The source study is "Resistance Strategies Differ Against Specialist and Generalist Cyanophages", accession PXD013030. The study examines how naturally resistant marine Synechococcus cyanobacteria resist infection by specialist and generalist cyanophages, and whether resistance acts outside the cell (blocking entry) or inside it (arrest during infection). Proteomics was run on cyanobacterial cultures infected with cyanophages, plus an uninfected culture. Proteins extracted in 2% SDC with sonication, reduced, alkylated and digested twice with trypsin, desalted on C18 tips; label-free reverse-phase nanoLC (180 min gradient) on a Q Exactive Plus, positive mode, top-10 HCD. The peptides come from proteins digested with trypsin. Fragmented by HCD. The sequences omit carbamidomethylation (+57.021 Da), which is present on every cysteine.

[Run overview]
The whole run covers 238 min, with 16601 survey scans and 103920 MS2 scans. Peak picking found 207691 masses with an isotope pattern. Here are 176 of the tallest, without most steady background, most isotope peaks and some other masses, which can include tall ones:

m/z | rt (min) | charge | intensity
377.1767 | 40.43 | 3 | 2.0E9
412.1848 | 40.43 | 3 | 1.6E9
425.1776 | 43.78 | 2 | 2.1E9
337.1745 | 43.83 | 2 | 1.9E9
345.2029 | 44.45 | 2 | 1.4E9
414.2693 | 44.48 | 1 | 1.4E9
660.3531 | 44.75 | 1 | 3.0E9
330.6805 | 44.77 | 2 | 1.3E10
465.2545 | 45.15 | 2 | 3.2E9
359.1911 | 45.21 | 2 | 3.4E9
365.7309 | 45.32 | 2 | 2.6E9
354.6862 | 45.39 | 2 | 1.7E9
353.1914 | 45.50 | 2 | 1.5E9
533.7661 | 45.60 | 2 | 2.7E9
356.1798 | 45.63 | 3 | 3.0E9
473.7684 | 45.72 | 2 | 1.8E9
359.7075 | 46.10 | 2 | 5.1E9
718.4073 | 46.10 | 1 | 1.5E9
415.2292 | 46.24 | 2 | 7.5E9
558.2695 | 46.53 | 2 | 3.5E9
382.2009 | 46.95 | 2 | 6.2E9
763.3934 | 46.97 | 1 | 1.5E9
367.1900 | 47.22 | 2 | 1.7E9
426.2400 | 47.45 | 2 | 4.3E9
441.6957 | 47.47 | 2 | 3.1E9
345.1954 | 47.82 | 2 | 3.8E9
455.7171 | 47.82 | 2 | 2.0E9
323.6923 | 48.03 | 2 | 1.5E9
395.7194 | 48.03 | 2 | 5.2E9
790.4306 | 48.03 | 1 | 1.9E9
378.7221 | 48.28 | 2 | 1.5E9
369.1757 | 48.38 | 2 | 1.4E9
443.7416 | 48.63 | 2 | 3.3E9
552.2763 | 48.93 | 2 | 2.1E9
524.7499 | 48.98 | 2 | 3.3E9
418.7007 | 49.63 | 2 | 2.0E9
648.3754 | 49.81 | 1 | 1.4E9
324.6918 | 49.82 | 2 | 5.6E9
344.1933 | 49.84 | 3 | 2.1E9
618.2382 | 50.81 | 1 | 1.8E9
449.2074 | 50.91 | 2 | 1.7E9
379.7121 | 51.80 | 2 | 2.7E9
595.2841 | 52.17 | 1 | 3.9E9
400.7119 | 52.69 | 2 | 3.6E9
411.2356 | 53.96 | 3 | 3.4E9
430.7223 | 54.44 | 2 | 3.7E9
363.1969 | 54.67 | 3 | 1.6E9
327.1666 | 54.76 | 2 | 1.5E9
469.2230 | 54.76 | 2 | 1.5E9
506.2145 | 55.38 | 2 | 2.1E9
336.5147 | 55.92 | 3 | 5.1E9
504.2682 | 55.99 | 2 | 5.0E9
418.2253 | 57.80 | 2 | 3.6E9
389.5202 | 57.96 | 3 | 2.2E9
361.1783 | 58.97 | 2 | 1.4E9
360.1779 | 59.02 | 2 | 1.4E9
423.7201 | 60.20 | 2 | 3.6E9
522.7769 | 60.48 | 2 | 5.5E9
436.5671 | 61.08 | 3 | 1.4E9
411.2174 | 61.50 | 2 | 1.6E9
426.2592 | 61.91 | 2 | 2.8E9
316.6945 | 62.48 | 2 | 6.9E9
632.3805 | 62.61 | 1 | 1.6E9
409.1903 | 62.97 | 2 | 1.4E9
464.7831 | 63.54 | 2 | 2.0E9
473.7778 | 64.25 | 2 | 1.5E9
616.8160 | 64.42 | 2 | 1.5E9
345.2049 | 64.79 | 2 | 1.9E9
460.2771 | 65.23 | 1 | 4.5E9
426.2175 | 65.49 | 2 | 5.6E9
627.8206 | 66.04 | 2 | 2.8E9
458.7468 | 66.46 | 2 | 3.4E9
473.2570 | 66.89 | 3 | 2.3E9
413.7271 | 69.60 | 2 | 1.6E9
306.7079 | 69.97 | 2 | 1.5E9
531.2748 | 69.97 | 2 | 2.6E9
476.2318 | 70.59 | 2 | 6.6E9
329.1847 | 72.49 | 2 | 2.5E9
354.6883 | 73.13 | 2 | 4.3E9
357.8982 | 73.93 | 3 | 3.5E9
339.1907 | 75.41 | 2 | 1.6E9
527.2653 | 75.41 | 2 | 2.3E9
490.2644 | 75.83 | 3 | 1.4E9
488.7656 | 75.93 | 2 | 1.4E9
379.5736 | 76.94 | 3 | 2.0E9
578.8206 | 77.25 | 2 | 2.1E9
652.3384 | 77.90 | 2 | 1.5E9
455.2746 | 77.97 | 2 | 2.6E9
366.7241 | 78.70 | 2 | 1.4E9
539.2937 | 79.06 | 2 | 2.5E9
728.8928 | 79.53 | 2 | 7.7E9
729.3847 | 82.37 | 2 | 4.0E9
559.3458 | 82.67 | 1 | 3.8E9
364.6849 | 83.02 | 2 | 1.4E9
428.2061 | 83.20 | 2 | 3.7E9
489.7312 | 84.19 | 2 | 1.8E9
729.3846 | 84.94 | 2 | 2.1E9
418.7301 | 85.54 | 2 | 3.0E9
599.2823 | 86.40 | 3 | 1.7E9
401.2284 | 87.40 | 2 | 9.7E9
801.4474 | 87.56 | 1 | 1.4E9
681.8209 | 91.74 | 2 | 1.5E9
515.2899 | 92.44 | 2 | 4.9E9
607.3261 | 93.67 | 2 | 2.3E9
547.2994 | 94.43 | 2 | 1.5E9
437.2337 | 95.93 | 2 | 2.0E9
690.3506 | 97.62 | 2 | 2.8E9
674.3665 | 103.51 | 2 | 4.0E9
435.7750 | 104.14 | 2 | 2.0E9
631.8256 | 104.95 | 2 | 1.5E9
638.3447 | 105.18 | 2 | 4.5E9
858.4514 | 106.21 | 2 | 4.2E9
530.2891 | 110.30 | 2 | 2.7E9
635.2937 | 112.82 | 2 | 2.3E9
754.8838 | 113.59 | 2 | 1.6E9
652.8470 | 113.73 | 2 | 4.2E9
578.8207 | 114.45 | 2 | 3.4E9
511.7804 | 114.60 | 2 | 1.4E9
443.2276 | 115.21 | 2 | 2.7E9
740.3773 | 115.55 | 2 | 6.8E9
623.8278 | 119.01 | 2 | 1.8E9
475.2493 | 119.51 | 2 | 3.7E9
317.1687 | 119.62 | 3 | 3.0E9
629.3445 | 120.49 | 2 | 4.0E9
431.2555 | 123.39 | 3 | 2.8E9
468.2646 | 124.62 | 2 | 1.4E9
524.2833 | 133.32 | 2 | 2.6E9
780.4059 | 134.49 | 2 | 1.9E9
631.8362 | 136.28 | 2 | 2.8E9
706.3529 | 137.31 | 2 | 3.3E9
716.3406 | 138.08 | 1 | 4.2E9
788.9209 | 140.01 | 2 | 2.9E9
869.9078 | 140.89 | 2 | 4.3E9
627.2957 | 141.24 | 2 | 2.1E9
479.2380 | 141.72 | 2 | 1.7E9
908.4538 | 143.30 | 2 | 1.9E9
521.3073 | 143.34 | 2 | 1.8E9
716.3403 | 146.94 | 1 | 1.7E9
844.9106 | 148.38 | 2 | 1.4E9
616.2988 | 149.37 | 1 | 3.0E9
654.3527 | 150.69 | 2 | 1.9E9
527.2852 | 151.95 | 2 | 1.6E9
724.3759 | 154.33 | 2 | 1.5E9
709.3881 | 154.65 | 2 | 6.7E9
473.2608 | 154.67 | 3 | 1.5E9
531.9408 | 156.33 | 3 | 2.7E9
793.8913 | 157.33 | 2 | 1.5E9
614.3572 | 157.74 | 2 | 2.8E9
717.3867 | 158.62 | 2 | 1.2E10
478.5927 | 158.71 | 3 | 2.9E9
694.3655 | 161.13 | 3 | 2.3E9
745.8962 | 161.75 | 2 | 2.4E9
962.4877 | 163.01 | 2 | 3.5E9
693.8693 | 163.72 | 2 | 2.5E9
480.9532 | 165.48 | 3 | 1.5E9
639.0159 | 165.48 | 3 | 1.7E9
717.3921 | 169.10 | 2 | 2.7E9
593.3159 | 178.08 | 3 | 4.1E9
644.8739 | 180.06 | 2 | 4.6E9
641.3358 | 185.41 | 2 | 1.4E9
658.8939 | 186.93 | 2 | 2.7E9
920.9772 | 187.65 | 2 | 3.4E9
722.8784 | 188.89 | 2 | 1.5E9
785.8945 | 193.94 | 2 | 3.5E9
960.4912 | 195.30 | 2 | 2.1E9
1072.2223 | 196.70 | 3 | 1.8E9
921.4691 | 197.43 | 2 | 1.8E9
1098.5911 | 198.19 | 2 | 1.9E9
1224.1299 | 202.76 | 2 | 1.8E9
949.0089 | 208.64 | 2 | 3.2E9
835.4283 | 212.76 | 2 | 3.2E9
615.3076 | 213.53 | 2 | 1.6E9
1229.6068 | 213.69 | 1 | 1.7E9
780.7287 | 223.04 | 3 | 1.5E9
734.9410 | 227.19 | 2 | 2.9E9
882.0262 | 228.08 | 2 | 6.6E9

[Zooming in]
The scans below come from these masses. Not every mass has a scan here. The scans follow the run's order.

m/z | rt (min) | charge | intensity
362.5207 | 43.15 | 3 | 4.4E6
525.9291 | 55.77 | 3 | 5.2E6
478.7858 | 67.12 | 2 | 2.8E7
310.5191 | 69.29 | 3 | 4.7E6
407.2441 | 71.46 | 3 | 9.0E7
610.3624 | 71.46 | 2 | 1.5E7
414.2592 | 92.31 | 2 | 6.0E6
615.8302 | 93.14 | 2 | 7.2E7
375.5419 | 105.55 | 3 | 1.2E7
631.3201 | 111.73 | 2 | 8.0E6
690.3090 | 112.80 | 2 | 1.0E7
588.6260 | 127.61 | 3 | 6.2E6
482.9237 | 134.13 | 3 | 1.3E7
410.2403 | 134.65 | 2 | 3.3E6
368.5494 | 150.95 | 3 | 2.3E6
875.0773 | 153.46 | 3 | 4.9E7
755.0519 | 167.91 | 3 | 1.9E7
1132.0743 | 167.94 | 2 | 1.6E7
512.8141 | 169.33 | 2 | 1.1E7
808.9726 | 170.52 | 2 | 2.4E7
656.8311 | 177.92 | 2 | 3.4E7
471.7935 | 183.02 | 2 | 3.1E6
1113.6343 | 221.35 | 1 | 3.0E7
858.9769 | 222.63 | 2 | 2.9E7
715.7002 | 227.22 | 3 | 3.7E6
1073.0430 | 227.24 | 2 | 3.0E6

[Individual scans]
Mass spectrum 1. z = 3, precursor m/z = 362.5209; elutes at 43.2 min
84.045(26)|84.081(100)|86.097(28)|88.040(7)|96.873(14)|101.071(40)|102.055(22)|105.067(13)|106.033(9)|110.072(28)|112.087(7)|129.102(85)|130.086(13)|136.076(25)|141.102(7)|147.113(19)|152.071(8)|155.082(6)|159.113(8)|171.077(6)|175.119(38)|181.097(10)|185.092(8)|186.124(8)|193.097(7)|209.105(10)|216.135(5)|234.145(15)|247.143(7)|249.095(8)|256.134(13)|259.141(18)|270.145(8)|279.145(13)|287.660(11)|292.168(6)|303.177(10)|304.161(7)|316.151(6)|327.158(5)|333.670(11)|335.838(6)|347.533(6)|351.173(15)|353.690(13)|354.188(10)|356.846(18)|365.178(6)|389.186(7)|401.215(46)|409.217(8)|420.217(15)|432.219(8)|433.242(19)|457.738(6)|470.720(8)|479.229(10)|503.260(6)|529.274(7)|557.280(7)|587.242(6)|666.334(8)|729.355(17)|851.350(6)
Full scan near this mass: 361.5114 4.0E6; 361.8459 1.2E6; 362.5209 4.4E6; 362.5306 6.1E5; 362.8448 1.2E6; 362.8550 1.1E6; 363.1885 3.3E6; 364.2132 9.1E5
Best match: KYQHQPER
Confidence in the match: secure, 99%
Ions assigned: 84.045 imm(E-H2O); 84.081 imm(K-NH3); 101.071 imm(Q); 102.055 imm(E); 110.072 imm(H); 112.087 imm(R-NH3); 136.076 imm(Y); 175.119 y1; 256.134 y4-H2O(2+); 270.145 b4-H2O(2+); 279.145 b4(2+); 292.168 b2; 304.161 y2; 333.670 y5(2+); 356.846 parent-NH3(3+); 389.186 y6-NH3(2+); 401.215 y3; 420.217 b3; 470.720 y7-NH3(2+); 479.229 y7(2+); 529.274 y4; 557.280 b4; 666.334 y5

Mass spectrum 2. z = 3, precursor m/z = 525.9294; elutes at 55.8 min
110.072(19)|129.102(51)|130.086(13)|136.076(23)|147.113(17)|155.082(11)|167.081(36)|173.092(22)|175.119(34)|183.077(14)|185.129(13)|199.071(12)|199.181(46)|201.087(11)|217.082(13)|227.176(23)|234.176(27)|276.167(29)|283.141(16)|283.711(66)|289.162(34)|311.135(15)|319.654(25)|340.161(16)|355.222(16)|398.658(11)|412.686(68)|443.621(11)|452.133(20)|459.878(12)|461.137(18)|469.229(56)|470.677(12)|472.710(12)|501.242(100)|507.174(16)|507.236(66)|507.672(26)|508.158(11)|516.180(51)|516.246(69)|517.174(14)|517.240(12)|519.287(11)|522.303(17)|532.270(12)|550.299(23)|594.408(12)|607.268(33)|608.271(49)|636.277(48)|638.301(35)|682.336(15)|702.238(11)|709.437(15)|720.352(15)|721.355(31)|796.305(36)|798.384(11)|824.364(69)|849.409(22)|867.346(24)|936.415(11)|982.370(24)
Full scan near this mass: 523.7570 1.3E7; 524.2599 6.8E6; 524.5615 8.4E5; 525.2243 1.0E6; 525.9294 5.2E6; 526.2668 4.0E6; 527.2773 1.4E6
Best match: RKPIVDACETCAR
Confidence in the match: secure, 99%
Ions assigned: 175.119 y1; 355.222 b6(2+); 398.658 y6(2+); 507.236 y4; 594.408 b5; 636.277 y5; 709.437 b6; 796.305 y6; 867.346 y7; 982.370 y8

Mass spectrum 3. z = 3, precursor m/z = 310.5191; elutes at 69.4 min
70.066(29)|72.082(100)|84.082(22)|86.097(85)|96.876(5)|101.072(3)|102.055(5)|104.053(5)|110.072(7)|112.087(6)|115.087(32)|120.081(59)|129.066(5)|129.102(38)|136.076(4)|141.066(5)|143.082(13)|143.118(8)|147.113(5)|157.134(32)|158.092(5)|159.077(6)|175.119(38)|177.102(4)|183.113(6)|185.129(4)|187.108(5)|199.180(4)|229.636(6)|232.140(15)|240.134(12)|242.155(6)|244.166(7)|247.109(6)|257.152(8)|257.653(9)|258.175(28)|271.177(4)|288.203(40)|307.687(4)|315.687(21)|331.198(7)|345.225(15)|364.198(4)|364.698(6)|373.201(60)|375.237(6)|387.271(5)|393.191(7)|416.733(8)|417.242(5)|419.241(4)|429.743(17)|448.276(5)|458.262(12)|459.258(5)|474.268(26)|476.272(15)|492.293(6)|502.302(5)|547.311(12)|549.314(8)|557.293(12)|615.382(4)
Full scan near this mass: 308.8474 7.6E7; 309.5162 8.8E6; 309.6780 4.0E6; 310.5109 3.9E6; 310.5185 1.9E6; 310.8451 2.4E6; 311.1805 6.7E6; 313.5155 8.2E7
Best match: GEKIDVIR
Confidence in the match: probable, 90%
Ions assigned: 72.082 imm(V); 84.082 imm(K-NH3); 86.097 imm(L/I); 102.055 imm(E); 112.087 imm(R-NH3); 158.092 y1-NH3; 159.077 a2; 175.119 y1; 271.177 y2-NH3; 288.203 y2; 387.271 y3; 502.302 y4; 615.382 y5

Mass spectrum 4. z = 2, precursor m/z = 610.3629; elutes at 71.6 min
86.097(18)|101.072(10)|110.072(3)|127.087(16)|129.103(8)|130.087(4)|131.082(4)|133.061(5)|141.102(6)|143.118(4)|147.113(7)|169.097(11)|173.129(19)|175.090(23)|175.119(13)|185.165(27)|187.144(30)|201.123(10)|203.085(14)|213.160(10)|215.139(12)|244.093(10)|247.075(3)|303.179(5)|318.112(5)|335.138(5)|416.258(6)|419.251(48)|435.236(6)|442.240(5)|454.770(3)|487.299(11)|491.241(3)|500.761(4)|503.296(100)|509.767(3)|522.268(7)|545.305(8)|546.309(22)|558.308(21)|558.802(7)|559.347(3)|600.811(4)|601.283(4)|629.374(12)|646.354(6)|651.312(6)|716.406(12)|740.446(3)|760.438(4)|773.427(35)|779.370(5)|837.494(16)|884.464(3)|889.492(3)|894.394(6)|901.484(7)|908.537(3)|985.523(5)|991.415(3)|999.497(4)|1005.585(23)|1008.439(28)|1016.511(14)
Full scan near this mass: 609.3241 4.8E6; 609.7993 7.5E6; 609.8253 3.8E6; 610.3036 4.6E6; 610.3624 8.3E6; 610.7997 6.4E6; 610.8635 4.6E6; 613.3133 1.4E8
Best match: TIPAPPRPTAAK
Confidence in the match: probable, 90%
Ions assigned: 86.097 imm(L/I); 129.103 y1-H2O; 130.087 y1-NH3; 147.113 y1; 187.144 a2; 201.123 y2-NH3; 215.139 b2; 419.251 y8(2+); 454.770 y9(2+); 503.296 y10(2+); 716.406 b7-NH3; 740.446 y7; 837.494 y8; 908.537 y9; 1005.585 y10
Another precursor seems to contribute: AMDQGSAAALQR, 2+, precursor 609.80. Ions: 175.119 y1; 203.085 b2; 303.179 y2; 318.112 b3; 487.299 y4; 629.374 y6; 773.427 y8; 901.484 y9; 1016.511 y10

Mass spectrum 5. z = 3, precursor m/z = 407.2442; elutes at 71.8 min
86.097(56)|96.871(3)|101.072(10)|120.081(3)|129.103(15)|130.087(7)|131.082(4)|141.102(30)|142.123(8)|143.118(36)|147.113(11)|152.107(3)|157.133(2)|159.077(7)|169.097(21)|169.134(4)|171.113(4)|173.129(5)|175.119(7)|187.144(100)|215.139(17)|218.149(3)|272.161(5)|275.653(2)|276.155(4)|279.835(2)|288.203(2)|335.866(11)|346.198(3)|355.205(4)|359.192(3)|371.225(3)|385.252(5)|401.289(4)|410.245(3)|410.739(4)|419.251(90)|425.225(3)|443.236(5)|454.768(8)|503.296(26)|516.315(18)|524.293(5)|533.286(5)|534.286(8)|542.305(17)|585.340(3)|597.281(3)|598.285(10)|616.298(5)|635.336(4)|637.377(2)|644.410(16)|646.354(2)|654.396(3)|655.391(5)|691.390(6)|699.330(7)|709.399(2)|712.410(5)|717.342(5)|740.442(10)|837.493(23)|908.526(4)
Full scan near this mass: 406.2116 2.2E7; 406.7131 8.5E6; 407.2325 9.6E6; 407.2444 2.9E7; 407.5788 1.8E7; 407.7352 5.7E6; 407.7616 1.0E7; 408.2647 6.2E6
Same neutral mass as scan 4, at another charge and at about the same time. Recurring here: scan 4's b2, y1, y7, y8, y8(2+), y9, y9(2+) and y10(2+).
Best match: TIPAPPRPTAAK
Confidence in the match: secure, 99%
Ions assigned: 86.097 imm(L/I); 129.103 y1-H2O; 130.087 y1-NH3; 141.102 internal PA-CO; 147.113 y1; 169.097 internal PA; 187.144 a2; 215.139 b2; 218.149 y2; 272.161 y3-NH3; 335.866 y10(3+); 410.245 y8-H2O(2+); 410.739 y8-NH3(2+); 419.251 y8(2+); 454.768 y9(2+); 503.296 y10(2+); 740.442 y7; 837.493 y8; 908.526 y9

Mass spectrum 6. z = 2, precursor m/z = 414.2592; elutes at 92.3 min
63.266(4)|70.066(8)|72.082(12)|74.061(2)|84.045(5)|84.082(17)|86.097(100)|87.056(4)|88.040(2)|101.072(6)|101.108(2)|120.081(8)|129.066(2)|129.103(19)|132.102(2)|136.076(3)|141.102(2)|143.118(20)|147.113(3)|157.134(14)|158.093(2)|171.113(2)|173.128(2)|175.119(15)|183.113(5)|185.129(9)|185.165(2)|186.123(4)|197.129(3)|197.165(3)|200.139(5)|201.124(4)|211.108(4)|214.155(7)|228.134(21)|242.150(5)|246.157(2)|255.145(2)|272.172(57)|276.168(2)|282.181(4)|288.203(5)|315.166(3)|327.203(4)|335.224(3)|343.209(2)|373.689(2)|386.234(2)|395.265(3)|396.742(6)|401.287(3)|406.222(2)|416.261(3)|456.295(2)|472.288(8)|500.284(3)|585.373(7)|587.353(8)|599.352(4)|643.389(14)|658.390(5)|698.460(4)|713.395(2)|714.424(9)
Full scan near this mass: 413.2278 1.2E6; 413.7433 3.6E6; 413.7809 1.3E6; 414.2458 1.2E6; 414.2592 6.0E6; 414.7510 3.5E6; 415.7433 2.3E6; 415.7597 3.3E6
Best match: IAGGLLQR
Confidence in the match: probable, 95%
Ions assigned: 84.045 imm(Q-NH3); 86.097 imm(L/I); 101.072 imm(Q); 157.134 a2; 158.093 y1-NH3; 175.119 y1; 185.129 b2; 214.155 a3; 228.134 internal GGL; 242.150 b3; 416.261 y3; 643.389 y6; 714.424 y7

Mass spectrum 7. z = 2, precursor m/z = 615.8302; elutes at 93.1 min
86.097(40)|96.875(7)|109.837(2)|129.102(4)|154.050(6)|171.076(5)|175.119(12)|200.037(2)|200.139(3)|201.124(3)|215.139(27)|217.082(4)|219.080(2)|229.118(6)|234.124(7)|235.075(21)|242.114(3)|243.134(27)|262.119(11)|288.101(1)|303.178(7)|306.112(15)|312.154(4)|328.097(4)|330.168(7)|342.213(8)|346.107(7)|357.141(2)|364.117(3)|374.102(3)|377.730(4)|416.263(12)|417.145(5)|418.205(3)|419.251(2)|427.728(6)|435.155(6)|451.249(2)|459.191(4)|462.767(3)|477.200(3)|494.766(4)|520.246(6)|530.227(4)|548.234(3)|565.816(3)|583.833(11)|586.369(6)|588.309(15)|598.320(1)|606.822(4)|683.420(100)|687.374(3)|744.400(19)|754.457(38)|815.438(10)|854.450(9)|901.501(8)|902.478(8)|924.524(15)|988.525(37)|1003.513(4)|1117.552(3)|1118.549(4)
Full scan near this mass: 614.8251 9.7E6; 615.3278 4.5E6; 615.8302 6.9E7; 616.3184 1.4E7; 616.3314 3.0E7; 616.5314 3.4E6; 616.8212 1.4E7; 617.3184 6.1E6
Best match: IESM[Oxidation]APGIIQR
Confidence in the match: secure, 99%
Ions assigned: 86.097 imm(L/I); 175.119 y1; 215.139 a2; 217.082 internal ES; 219.080 internal M[Oxidation]A; 235.075 internal SM[Oxidation]; 243.134 b2; 288.101 internal SM[Oxidation]A-H2O; 303.178 y2; 306.112 internal SM[Oxidation]A; 312.154 b3-H2O; 330.168 b3; 342.213 y6(2+); 346.107 internal ESM[Oxidation]-H2O; 364.117 internal ESM[Oxidation]; 377.730 y7(2+); 416.263 y3; 419.251 y8-CH4SO(2+); 435.155 internal ESM[Oxidation]A; 451.249 y8(2+); 459.191 b4-H2O; 462.767 y9-CH4SO(2+); 477.200 b4; 494.766 y9(2+); 520.246 a5; 530.227 b5-H2O; 548.234 b5; 583.833 parent-CH4SO(2+); 586.369 y5; 606.822 parent-H2O(2+); 683.420 y6; 754.457 y7; 901.501 y8; 924.524 y9-CH4SO; 988.525 y9

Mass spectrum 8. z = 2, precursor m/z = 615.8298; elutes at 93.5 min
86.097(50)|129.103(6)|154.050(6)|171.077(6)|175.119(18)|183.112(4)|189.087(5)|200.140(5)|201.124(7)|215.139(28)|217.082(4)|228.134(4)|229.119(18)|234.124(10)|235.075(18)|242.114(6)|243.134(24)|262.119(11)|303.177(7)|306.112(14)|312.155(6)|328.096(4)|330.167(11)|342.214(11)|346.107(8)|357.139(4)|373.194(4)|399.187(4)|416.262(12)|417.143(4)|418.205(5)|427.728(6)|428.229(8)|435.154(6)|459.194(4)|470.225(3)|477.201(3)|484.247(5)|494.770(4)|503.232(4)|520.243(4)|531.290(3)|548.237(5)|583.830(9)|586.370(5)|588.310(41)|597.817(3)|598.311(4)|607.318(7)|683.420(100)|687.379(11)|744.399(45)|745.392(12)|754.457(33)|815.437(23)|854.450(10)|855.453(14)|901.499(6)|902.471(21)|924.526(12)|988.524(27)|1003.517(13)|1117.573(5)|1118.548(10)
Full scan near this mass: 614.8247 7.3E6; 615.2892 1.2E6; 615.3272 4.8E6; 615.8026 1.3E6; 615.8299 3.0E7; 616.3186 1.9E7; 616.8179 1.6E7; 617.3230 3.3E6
Same precursor as scan 7 and at about the same time. Shared peaks include that scan's y3, y5, y6, y6(2+), y7, y8, y9 and y9(2+).
Best match: IESM[Oxidation]APGIIQR
Confidence in the match: secure, 99%
Ions assigned: 86.097 imm(L/I); 175.119 y1; 189.087 internal ES-CO; 215.139 a2; 217.082 internal ES; 235.075 internal SM[Oxidation]; 243.134 b2; 303.177 y2; 306.112 internal SM[Oxidation]A; 312.155 b3-H2O; 330.167 b3; 342.214 y6(2+); 416.262 y3; 435.154 internal ESM[Oxidation]A; 459.194 b4-H2O; 477.201 b4; 494.770 y9(2+); 520.243 a5; 548.237 b5; 583.830 parent-CH4SO(2+); 586.370 y5; 607.318 parent-NH3(2+); 683.420 y6; 754.457 y7; 901.499 y8; 924.526 y9-CH4SO; 988.524 y9; 1117.573 y10

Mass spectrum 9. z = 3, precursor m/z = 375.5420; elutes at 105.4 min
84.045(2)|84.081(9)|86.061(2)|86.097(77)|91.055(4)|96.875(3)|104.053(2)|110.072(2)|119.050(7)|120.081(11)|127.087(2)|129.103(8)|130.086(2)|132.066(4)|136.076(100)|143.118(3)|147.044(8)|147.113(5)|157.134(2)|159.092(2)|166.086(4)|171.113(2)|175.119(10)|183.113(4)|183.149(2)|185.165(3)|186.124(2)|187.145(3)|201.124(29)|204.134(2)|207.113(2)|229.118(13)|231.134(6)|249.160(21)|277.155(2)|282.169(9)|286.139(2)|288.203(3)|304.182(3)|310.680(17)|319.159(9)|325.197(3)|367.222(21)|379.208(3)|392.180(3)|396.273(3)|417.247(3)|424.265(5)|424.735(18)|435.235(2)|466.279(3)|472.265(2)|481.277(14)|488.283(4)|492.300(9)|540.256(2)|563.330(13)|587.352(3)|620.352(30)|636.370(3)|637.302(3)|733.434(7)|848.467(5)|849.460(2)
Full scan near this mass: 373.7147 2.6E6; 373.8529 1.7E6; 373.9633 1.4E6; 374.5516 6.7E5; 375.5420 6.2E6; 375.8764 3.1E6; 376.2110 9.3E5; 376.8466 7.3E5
Best match: YLDLGPYRK
Confidence in the match: secure, 99%
Ions assigned: 84.081 imm(K-NH3); 86.097 imm(L/I); 129.103 y1-H2O; 130.086 y1-NH3; 136.076 imm(Y); 143.118 internal LG-CO; 147.113 y1; 171.113 internal LG; 201.124 internal LD-CO; 229.118 internal LD; 249.160 a2; 277.155 b2; 282.169 y4(2+); 286.139 internal DLG; 310.680 y5(2+); 367.222 y6(2+); 392.180 b3; 424.735 y7(2+); 466.279 y3; 481.277 y8(2+); 563.330 y4; 620.352 y5; 733.434 y6; 848.467 y7

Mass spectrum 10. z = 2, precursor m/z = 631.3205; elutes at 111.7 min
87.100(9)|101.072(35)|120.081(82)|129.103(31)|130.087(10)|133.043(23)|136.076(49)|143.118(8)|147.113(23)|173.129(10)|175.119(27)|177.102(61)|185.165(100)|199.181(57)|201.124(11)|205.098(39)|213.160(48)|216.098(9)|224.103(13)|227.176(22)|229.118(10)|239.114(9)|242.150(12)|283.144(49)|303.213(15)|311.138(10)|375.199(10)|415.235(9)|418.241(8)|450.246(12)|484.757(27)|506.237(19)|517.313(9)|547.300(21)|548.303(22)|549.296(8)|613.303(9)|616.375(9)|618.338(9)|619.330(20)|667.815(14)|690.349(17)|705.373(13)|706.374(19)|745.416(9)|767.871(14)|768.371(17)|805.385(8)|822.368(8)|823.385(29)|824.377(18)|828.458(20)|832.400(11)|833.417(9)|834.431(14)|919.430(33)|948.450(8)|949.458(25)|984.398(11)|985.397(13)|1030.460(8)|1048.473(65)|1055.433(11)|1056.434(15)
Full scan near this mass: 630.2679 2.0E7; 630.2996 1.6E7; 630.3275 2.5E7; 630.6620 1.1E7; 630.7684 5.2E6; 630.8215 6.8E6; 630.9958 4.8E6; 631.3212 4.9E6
Best match: LVEGGDALMAER picked at isotope +1
Confidence in the match: secure, 99%
Ions assigned: 175.119 y1; 185.165 a2; 213.160 b2; 375.199 y3; 506.237 y4; 619.330 y5; 805.385 y7; 919.430 y9; 1030.460 y10-H2O; 1048.473 y10

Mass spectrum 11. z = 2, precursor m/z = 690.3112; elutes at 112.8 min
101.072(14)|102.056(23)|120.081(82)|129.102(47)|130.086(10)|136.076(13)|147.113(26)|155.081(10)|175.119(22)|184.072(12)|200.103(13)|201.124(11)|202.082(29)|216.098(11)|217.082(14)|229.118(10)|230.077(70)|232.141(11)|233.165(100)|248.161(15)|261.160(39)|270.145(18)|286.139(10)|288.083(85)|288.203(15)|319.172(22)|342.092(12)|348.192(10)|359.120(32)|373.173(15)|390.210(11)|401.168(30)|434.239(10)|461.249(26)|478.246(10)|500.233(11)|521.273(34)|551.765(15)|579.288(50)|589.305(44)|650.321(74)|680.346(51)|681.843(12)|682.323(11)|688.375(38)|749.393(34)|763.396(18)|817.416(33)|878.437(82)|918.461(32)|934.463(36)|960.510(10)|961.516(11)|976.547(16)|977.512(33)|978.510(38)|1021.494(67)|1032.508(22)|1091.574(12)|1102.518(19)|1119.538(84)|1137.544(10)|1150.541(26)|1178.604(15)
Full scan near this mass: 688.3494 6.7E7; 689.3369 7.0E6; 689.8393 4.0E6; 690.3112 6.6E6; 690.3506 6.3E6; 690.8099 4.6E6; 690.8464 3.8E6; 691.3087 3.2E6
Best match: NDESGNLESWTK
Confidence in the match: secure, 99%
Ions assigned: 102.056 imm(E); 129.102 y1-H2O; 130.086 y1-NH3; 147.113 y1; 202.082 a2; 230.077 b2; 248.161 y2; 342.092 b3-NH3; 359.120 b3; 434.239 y3; 521.273 y4; 650.321 y5; 763.396 y6; 934.463 y8; 1021.494 y9; 1150.541 y10

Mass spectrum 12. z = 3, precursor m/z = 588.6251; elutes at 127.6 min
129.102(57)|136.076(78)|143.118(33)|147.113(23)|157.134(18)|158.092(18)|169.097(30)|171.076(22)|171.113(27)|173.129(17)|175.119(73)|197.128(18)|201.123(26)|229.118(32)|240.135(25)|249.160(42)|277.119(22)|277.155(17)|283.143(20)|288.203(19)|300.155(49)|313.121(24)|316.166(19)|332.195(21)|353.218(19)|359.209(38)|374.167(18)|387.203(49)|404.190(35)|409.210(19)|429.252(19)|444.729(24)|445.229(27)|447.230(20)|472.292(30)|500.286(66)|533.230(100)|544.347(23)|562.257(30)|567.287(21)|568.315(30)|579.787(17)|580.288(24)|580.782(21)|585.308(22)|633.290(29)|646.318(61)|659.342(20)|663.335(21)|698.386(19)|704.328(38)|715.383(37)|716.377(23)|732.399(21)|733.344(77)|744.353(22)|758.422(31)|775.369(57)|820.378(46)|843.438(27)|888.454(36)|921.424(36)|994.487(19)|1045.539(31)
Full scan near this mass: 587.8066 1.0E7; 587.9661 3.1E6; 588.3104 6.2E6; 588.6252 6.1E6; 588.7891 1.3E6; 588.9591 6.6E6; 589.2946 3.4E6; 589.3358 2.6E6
Best match: KLYYFQTSSIENDR
Confidence in the match: secure, 99%
Ions assigned: 136.076 imm(Y); 158.092 y1-NH3; 175.119 y1; 404.190 y3; 533.230 y4; 568.315 b4; 646.318 y5; 715.383 b5; 733.344 y6; 820.378 y7; 843.438 b6; 921.424 y8

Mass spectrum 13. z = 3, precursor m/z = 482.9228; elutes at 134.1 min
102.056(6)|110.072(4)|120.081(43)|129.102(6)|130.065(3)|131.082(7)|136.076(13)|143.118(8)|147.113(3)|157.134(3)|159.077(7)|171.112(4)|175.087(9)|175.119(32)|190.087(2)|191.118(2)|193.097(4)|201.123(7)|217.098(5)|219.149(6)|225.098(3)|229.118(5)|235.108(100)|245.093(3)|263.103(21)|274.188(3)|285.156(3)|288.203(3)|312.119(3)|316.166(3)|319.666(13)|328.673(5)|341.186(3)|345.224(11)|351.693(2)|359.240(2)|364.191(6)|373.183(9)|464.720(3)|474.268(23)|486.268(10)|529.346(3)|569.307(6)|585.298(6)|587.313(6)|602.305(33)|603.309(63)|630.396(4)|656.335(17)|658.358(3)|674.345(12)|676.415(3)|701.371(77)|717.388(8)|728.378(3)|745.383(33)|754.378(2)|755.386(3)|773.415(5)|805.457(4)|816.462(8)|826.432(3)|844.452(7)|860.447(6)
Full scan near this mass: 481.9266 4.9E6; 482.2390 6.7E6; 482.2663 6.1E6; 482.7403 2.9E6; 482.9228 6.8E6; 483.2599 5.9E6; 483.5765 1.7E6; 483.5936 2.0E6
Best match: RTDLTSAVEEAVR
Confidence in the match: secure, 99%
Ions assigned: 102.056 imm(E); 175.119 y1; 274.188 y2; 285.156 b5-H2O(2+); 328.673 b6-H2O(2+); 345.224 y3; 351.693 y6(2+); 364.191 b7-H2O(2+); 373.183 b3; 474.268 y4; 486.268 b4; 569.307 b5-H2O; 585.298 y5-H2O; 587.313 b5; 603.309 y5; 656.335 b6-H2O; 674.345 b6; 717.388 a7; 745.383 b7; 773.415 y7; 816.462 a8; 844.452 b8; 860.447 y8

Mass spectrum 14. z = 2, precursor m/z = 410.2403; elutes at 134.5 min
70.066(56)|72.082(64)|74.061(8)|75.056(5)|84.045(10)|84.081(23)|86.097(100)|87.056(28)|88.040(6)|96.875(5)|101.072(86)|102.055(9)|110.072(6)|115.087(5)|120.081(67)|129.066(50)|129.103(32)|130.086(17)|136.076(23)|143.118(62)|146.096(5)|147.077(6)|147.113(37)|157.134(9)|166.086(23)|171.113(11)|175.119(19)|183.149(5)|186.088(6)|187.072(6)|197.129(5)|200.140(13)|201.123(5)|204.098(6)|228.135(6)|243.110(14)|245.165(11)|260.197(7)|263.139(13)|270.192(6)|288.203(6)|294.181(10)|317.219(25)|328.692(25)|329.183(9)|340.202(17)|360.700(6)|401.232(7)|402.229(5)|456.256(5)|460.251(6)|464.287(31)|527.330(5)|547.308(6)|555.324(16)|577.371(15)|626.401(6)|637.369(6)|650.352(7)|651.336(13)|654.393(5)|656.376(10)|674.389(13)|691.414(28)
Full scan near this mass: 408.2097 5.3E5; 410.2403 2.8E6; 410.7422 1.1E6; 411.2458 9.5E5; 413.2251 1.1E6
Best match: GANLFGLK
Confidence in the match: secure, 99%
Ions assigned: 84.081 imm(K-NH3); 86.097 imm(L/I); 87.056 imm(N); 101.072 a2; 120.081 imm(F); 129.066 b2; 129.103 y1-H2O; 130.086 y1-NH3; 143.118 internal GL-CO; 147.113 y1; 171.113 internal GL; 186.088 internal AN; 200.140 internal NL-CO; 228.135 internal NL; 243.110 b3; 260.197 y2; 317.219 y3; 401.232 parent-H2O(2+); 464.287 y4; 577.371 y5; 674.389 y6-NH3; 691.414 y6

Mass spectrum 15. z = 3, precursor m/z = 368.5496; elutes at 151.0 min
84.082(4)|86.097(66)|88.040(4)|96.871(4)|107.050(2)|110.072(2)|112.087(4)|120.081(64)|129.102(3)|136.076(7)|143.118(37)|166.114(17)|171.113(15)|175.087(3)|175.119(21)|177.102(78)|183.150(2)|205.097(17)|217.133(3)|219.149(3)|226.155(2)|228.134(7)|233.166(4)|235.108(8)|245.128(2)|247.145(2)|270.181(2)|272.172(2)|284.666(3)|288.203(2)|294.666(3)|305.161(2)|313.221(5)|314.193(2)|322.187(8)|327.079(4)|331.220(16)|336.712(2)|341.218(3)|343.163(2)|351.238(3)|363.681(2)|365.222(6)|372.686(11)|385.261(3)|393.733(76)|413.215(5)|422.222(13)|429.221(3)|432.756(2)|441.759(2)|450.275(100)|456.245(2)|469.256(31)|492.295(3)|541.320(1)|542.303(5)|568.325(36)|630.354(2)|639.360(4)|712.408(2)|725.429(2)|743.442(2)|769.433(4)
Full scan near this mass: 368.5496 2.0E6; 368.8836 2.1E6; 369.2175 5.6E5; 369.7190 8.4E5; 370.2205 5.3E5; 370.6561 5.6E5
Best match: GFLGGILDRR
Confidence in the match: secure, 99%
Ions assigned: 86.097 imm(L/I); 88.040 imm(D); 112.087 imm(R-NH3); 120.081 imm(F); 143.118 internal LG-CO; 166.114 y2(2+); 171.113 internal LG; 175.119 y1; 177.102 a2; 205.097 b2; 228.134 internal LGG; 314.193 y2-NH3; 331.220 y2; 336.712 y5(2+); 341.218 internal LGGI; 365.222 y6(2+); 393.733 y7(2+); 429.221 y3-NH3; 441.759 y8-NH3(2+); 450.275 y8(2+); 541.320 y4-H2O; 542.303 y4-NH3; 712.408 y6-NH3; 769.433 y7-NH3

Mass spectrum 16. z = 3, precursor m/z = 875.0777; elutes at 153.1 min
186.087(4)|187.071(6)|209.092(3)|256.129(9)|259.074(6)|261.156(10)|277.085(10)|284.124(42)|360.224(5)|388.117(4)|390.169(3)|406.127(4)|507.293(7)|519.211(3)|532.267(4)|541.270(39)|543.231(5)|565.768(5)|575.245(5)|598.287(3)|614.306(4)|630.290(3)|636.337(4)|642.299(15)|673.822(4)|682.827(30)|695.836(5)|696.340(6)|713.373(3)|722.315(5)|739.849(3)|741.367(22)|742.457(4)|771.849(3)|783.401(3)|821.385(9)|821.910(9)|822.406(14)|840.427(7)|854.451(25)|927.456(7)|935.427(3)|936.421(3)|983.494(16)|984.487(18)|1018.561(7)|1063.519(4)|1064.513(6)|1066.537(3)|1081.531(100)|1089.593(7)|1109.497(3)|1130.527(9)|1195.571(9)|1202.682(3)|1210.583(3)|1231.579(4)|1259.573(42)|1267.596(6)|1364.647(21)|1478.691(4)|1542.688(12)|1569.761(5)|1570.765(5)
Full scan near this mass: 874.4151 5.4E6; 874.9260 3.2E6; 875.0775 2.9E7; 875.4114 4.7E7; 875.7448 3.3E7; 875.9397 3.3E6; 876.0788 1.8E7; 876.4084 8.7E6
Best match: GQYGHVVIEM[Oxidation]EPGEPGSGFEFVNK
Confidence in the match: secure, 99%
Ions assigned: 186.087 b2; 187.071 internal GE; 259.074 internal EM[Oxidation]-H2O; 261.156 y2; 277.085 internal EM[Oxidation]; 284.124 internal EPG; 360.224 y3; 388.117 internal EM[Oxidation]E-H2O; 390.169 internal IEM[Oxidation]; 406.127 internal EM[Oxidation]E; 507.293 y4; 519.211 internal IEM[Oxidation]E; 532.267 y10-H2O(2+); 541.270 y10(2+); 543.231 b5; 565.768 b10(2+); 575.245 internal PGSGFE; 614.306 a6; 630.290 b11(2+); 636.337 y5; 642.299 b6; 673.822 y13-H2O(2+); 682.827 y13(2+); 713.373 a7; 741.367 b7; 771.849 b14(2+); 783.401 y6; 822.406 y7-H2O; 840.427 y7; 854.451 b8; 927.456 y8; 983.494 b9; 984.487 y9; 1063.519 y10-H2O; 1064.513 y10-NH3; 1066.537 b10-CH4SO; 1081.531 y10; 1130.527 b10; 1195.571 b11-CH4SO; 1210.583 y11; 1231.579 a11; 1259.573 b11; 1267.596 y12; 1364.647 y13; 1478.691 b14-CH4SO; 1542.688 b14

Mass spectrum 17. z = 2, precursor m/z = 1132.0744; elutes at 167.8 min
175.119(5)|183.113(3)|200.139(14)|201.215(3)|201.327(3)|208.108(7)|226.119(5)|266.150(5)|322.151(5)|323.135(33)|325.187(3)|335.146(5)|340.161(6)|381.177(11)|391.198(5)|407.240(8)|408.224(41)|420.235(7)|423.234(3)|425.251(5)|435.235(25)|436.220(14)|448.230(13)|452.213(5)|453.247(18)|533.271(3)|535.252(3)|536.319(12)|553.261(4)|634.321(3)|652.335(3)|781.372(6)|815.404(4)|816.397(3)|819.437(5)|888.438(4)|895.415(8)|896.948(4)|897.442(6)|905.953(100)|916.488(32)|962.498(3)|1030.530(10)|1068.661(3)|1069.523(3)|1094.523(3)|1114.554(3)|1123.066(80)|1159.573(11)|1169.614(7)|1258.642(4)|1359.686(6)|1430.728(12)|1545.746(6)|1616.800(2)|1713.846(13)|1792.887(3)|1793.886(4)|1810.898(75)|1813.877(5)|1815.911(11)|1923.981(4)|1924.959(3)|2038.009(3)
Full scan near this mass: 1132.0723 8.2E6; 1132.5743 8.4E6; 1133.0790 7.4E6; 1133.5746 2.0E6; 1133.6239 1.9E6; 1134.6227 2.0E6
Best match: QPNIPPADATVENPPADLFTR
Confidence in the match: secure, 99%
Ions assigned: 175.119 y1; 208.108 b2-H2O; 226.119 b2; 266.150 internal PPA; 322.151 b3-H2O; 323.135 b3-NH3; 325.187 internal PNI; 340.161 b3; 381.177 internal PPAD; 423.234 y3; 425.251 a4; 435.235 b4-H2O; 436.220 b4-NH3; 452.213 internal PPADA; 453.247 b4; 533.271 b5-NH3; 536.319 y4; 553.261 internal PPADAT; 634.321 y5-NH3; 815.404 b8-H2O; 819.437 y7; 896.948 y17-H2O(2+); 897.442 y17-NH3(2+); 905.953 y17(2+); 916.488 y8; 962.498 y18(2+); 1030.530 y9; 1123.066 parent-H2O(2+); 1159.573 y10; 1258.642 y11; 1359.686 y12; 1430.728 y13; 1545.746 y14; 1616.800 y15; 1713.846 y16; 1792.887 y17-H2O; 1793.886 y17-NH3; 1810.898 y17; 1923.981 y18; 2038.009 y19

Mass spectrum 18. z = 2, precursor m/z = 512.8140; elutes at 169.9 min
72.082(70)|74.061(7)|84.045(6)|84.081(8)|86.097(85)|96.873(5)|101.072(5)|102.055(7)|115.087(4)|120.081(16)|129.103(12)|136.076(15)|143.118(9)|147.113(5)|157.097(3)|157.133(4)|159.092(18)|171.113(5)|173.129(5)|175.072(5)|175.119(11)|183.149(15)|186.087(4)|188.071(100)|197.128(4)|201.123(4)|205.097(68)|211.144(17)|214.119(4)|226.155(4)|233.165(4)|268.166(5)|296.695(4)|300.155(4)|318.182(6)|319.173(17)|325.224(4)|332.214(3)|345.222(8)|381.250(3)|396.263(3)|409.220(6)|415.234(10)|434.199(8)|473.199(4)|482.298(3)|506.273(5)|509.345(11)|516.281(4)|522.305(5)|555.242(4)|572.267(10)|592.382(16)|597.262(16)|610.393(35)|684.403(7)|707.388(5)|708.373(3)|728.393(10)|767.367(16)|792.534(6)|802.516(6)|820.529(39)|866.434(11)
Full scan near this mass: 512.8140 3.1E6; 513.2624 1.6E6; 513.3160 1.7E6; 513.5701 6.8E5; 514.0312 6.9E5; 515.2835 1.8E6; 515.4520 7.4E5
Best match: KPVALTPLW
Confidence in the match: secure, 99%
Ions assigned: 72.082 imm(V); 74.061 imm(T); 84.081 imm(K-NH3); 86.097 imm(L/I); 143.118 internal VA-CO; 159.092 imm(W); 171.113 internal VA; 183.149 internal PL-CO; 197.128 internal PV; 205.097 y1; 211.144 internal PL; 226.155 b2; 268.166 internal PVA; 296.695 b6-H2O(2+); 318.182 y2; 325.224 b3; 345.222 b7-H2O(2+); 381.250 internal PVAL; 396.263 b4; 415.234 y3; 482.298 internal PVALT; 509.345 b5; 516.281 y4; 592.382 b6-H2O; 610.393 b6; 792.534 a8; 802.516 b8-H2O; 820.529 b8

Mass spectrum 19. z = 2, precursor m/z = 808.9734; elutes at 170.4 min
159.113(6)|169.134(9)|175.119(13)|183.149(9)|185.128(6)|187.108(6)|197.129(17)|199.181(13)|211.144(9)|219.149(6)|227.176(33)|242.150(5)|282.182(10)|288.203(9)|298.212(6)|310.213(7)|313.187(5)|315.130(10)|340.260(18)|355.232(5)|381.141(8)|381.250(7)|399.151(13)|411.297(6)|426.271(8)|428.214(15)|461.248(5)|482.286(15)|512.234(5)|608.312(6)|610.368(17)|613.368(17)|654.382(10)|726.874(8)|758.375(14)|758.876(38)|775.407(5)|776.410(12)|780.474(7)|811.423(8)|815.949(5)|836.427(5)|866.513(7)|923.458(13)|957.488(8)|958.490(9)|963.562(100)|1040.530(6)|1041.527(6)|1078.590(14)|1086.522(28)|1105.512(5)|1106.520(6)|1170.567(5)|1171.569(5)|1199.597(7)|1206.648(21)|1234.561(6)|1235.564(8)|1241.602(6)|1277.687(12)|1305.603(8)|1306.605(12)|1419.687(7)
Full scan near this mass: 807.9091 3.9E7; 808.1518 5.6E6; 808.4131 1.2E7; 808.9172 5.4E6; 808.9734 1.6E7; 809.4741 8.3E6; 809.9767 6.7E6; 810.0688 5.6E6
Best match: LLLAGADPGPVPIVER
Confidence in the match: secure, 99%
Ions assigned: 175.119 y1; 199.181 a2; 227.176 b2; 242.150 internal LAG; 298.212 internal LLA; 310.213 internal VPI; 313.187 internal LAGA; 315.130 internal AGAD; 340.260 b3; 355.232 internal LLAG; 411.297 b4; 482.286 y9(2+); 613.368 y5; 654.382 b7; 866.513 y8; 963.562 y9; 1078.590 y10; 1206.648 y12; 1277.687 y13

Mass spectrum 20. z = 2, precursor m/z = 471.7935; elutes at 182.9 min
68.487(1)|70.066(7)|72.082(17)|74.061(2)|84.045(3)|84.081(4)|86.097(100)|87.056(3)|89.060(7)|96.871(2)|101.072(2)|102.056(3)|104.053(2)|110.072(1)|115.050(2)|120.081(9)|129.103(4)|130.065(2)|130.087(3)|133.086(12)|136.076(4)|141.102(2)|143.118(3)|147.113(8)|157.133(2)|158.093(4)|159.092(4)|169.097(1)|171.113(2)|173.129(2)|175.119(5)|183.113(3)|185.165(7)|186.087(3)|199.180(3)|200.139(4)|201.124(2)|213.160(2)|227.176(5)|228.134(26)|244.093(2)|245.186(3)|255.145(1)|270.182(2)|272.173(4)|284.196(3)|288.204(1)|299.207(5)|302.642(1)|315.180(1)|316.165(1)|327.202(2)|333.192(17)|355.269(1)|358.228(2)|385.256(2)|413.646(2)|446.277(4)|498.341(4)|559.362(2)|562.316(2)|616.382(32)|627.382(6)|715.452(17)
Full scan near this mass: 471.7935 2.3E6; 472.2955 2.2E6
Best match: GGLVGLIWK
Confidence in the match: secure, 99%
Ions assigned: 72.082 imm(V); 84.081 imm(K-NH3); 86.097 imm(L/I); 87.056 a2; 115.050 b2; 129.103 y1-H2O; 130.087 y1-NH3; 143.118 internal GL-CO; 147.113 y1; 159.092 imm(W); 171.113 internal GL; 185.165 internal LV-CO; 199.180 internal LI-CO; 200.139 a3; 213.160 internal LV; 227.176 internal LI; 228.134 b3; 270.182 internal GLV; 284.196 internal GLI; 299.207 a4; 315.180 y2-H2O; 316.165 y2-NH3; 327.202 b4; 333.192 y2; 358.228 y6(2+); 446.277 y3; 559.362 y4; 616.382 y5; 715.452 y6

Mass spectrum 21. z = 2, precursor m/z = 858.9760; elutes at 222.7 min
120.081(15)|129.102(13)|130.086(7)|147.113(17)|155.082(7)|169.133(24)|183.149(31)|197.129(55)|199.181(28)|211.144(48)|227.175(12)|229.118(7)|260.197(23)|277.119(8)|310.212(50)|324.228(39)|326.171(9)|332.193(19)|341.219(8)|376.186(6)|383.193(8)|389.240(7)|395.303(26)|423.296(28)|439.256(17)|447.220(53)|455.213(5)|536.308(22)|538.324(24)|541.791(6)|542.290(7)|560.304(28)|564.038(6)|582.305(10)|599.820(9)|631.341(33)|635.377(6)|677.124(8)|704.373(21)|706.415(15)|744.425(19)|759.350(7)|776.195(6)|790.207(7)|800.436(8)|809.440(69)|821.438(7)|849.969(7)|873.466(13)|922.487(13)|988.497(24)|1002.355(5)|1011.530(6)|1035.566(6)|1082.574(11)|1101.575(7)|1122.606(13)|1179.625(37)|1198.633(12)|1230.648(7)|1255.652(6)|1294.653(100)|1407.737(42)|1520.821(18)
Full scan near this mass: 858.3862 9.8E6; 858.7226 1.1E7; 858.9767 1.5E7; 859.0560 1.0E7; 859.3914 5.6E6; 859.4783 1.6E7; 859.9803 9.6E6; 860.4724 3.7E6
Best match: VPLLN[Deamidated]GSLTDAVFELK
Confidence in the match: secure, 99%
Ions assigned: 120.081 imm(F); 129.102 y1-H2O; 130.086 y1-NH3; 147.113 y1; 169.133 a2; 183.149 internal PL-CO; 197.129 b2; 199.181 internal LL-CO; 211.144 internal PL; 227.175 internal LL; 229.118 internal LN[Deamidated]; 260.197 y2; 277.119 internal FE; 310.212 b3; 324.228 internal PLL; 376.186 internal VFE; 389.240 y3; 395.303 a4; 423.296 b4; 439.256 internal PLLN[Deamidated]; 536.308 y4; 538.324 b5; 635.377 y5; 704.373 y13(2+); 706.415 y6; 800.436 y15-H2O(2+); 809.440 y15(2+); 821.438 y7; 849.969 parent-H2O(2+); 922.487 y8; 1011.530 b10; 1035.566 y9; 1082.574 b11; 1122.606 y10; 1179.625 y11; 1294.653 y12; 1407.737 y13; 1520.821 y14

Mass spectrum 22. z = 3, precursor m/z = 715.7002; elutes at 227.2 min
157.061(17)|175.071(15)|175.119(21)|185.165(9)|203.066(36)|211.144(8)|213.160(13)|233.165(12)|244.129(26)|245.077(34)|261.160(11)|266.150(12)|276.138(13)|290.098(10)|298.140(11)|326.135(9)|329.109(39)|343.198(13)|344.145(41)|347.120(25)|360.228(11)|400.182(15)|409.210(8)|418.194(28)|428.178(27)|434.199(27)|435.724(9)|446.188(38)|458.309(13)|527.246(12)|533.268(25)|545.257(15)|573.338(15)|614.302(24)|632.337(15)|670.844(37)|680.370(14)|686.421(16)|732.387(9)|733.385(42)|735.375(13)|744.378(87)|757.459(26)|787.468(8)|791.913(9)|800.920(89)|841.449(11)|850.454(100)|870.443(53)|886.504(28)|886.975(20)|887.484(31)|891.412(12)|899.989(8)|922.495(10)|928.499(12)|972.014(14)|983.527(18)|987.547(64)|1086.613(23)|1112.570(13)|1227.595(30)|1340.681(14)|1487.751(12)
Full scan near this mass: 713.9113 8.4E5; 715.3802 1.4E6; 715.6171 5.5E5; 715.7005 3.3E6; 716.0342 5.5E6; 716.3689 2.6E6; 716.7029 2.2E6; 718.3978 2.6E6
Best match: SDSGVVLFIDELHTVVGSDR
Confidence in the match: secure, 99%
Ions assigned: 175.071 a2; 175.119 y1; 185.165 internal VL-CO; 203.066 b2; 213.160 internal VL; 233.165 internal LF-CO; 244.129 internal SGV; 245.077 internal DE; 261.160 internal LF; 290.098 b3; 329.109 b4-H2O; 343.198 internal SGVV; 347.120 b4; 360.228 internal VLF; 418.194 a5; 428.178 b5-H2O; 434.199 y4; 435.724 y8(2+); 446.188 b5; 527.246 b6-H2O; 533.268 y5; 545.257 b6; 614.302 y11(2+); 632.337 y6; 670.844 y12(2+); 733.385 y7; 735.375 y13-H2O(2+); 744.378 y13(2+); 791.913 y14-H2O(2+); 800.920 y14(2+); 841.449 y15-H2O(2+); 850.454 y15(2+); 870.443 y8; 899.989 y16(2+); 928.499 y17(2+); 972.014 y18(2+); 983.527 y9; 1112.570 y10; 1227.595 y11; 1340.681 y12; 1487.751 y13

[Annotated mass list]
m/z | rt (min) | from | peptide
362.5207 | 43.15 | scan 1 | KYQHQPER
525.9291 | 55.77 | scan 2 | RKPIVDACETCAR
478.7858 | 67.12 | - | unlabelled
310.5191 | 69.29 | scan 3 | GEKIDVIR
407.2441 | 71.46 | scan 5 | TIPAPPRPTAAK
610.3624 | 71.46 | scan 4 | TIPAPPRPTAAK
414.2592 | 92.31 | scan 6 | IAGGLLQR
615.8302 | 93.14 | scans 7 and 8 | IESM[Oxidation]APGIIQR
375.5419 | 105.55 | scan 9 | YLDLGPYRK
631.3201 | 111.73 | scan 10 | LVEGGDALMAER picked at isotope +1
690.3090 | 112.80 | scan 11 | NDESGNLESWTK
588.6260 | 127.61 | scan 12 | KLYYFQTSSIENDR
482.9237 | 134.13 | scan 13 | RTDLTSAVEEAVR
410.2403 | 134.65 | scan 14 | GANLFGLK
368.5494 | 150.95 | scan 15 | GFLGGILDRR
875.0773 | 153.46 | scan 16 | GQYGHVVIEM[Oxidation]EPGEPGSGFEFVNK
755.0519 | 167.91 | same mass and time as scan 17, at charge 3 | QPNIPPADATVENPPADLFTR
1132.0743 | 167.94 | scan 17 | QPNIPPADATVENPPADLFTR
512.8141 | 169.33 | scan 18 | KPVALTPLW
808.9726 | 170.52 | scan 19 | LLLAGADPGPVPIVER
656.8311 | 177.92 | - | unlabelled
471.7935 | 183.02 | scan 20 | GGLVGLIWK
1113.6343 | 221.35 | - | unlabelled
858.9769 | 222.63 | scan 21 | VPLLN[Deamidated]GSLTDAVFELK
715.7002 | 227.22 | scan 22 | SDSGVVLFIDELHTVVGSDR
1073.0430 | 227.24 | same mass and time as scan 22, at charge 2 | SDSGVVLFIDELHTVVGSDR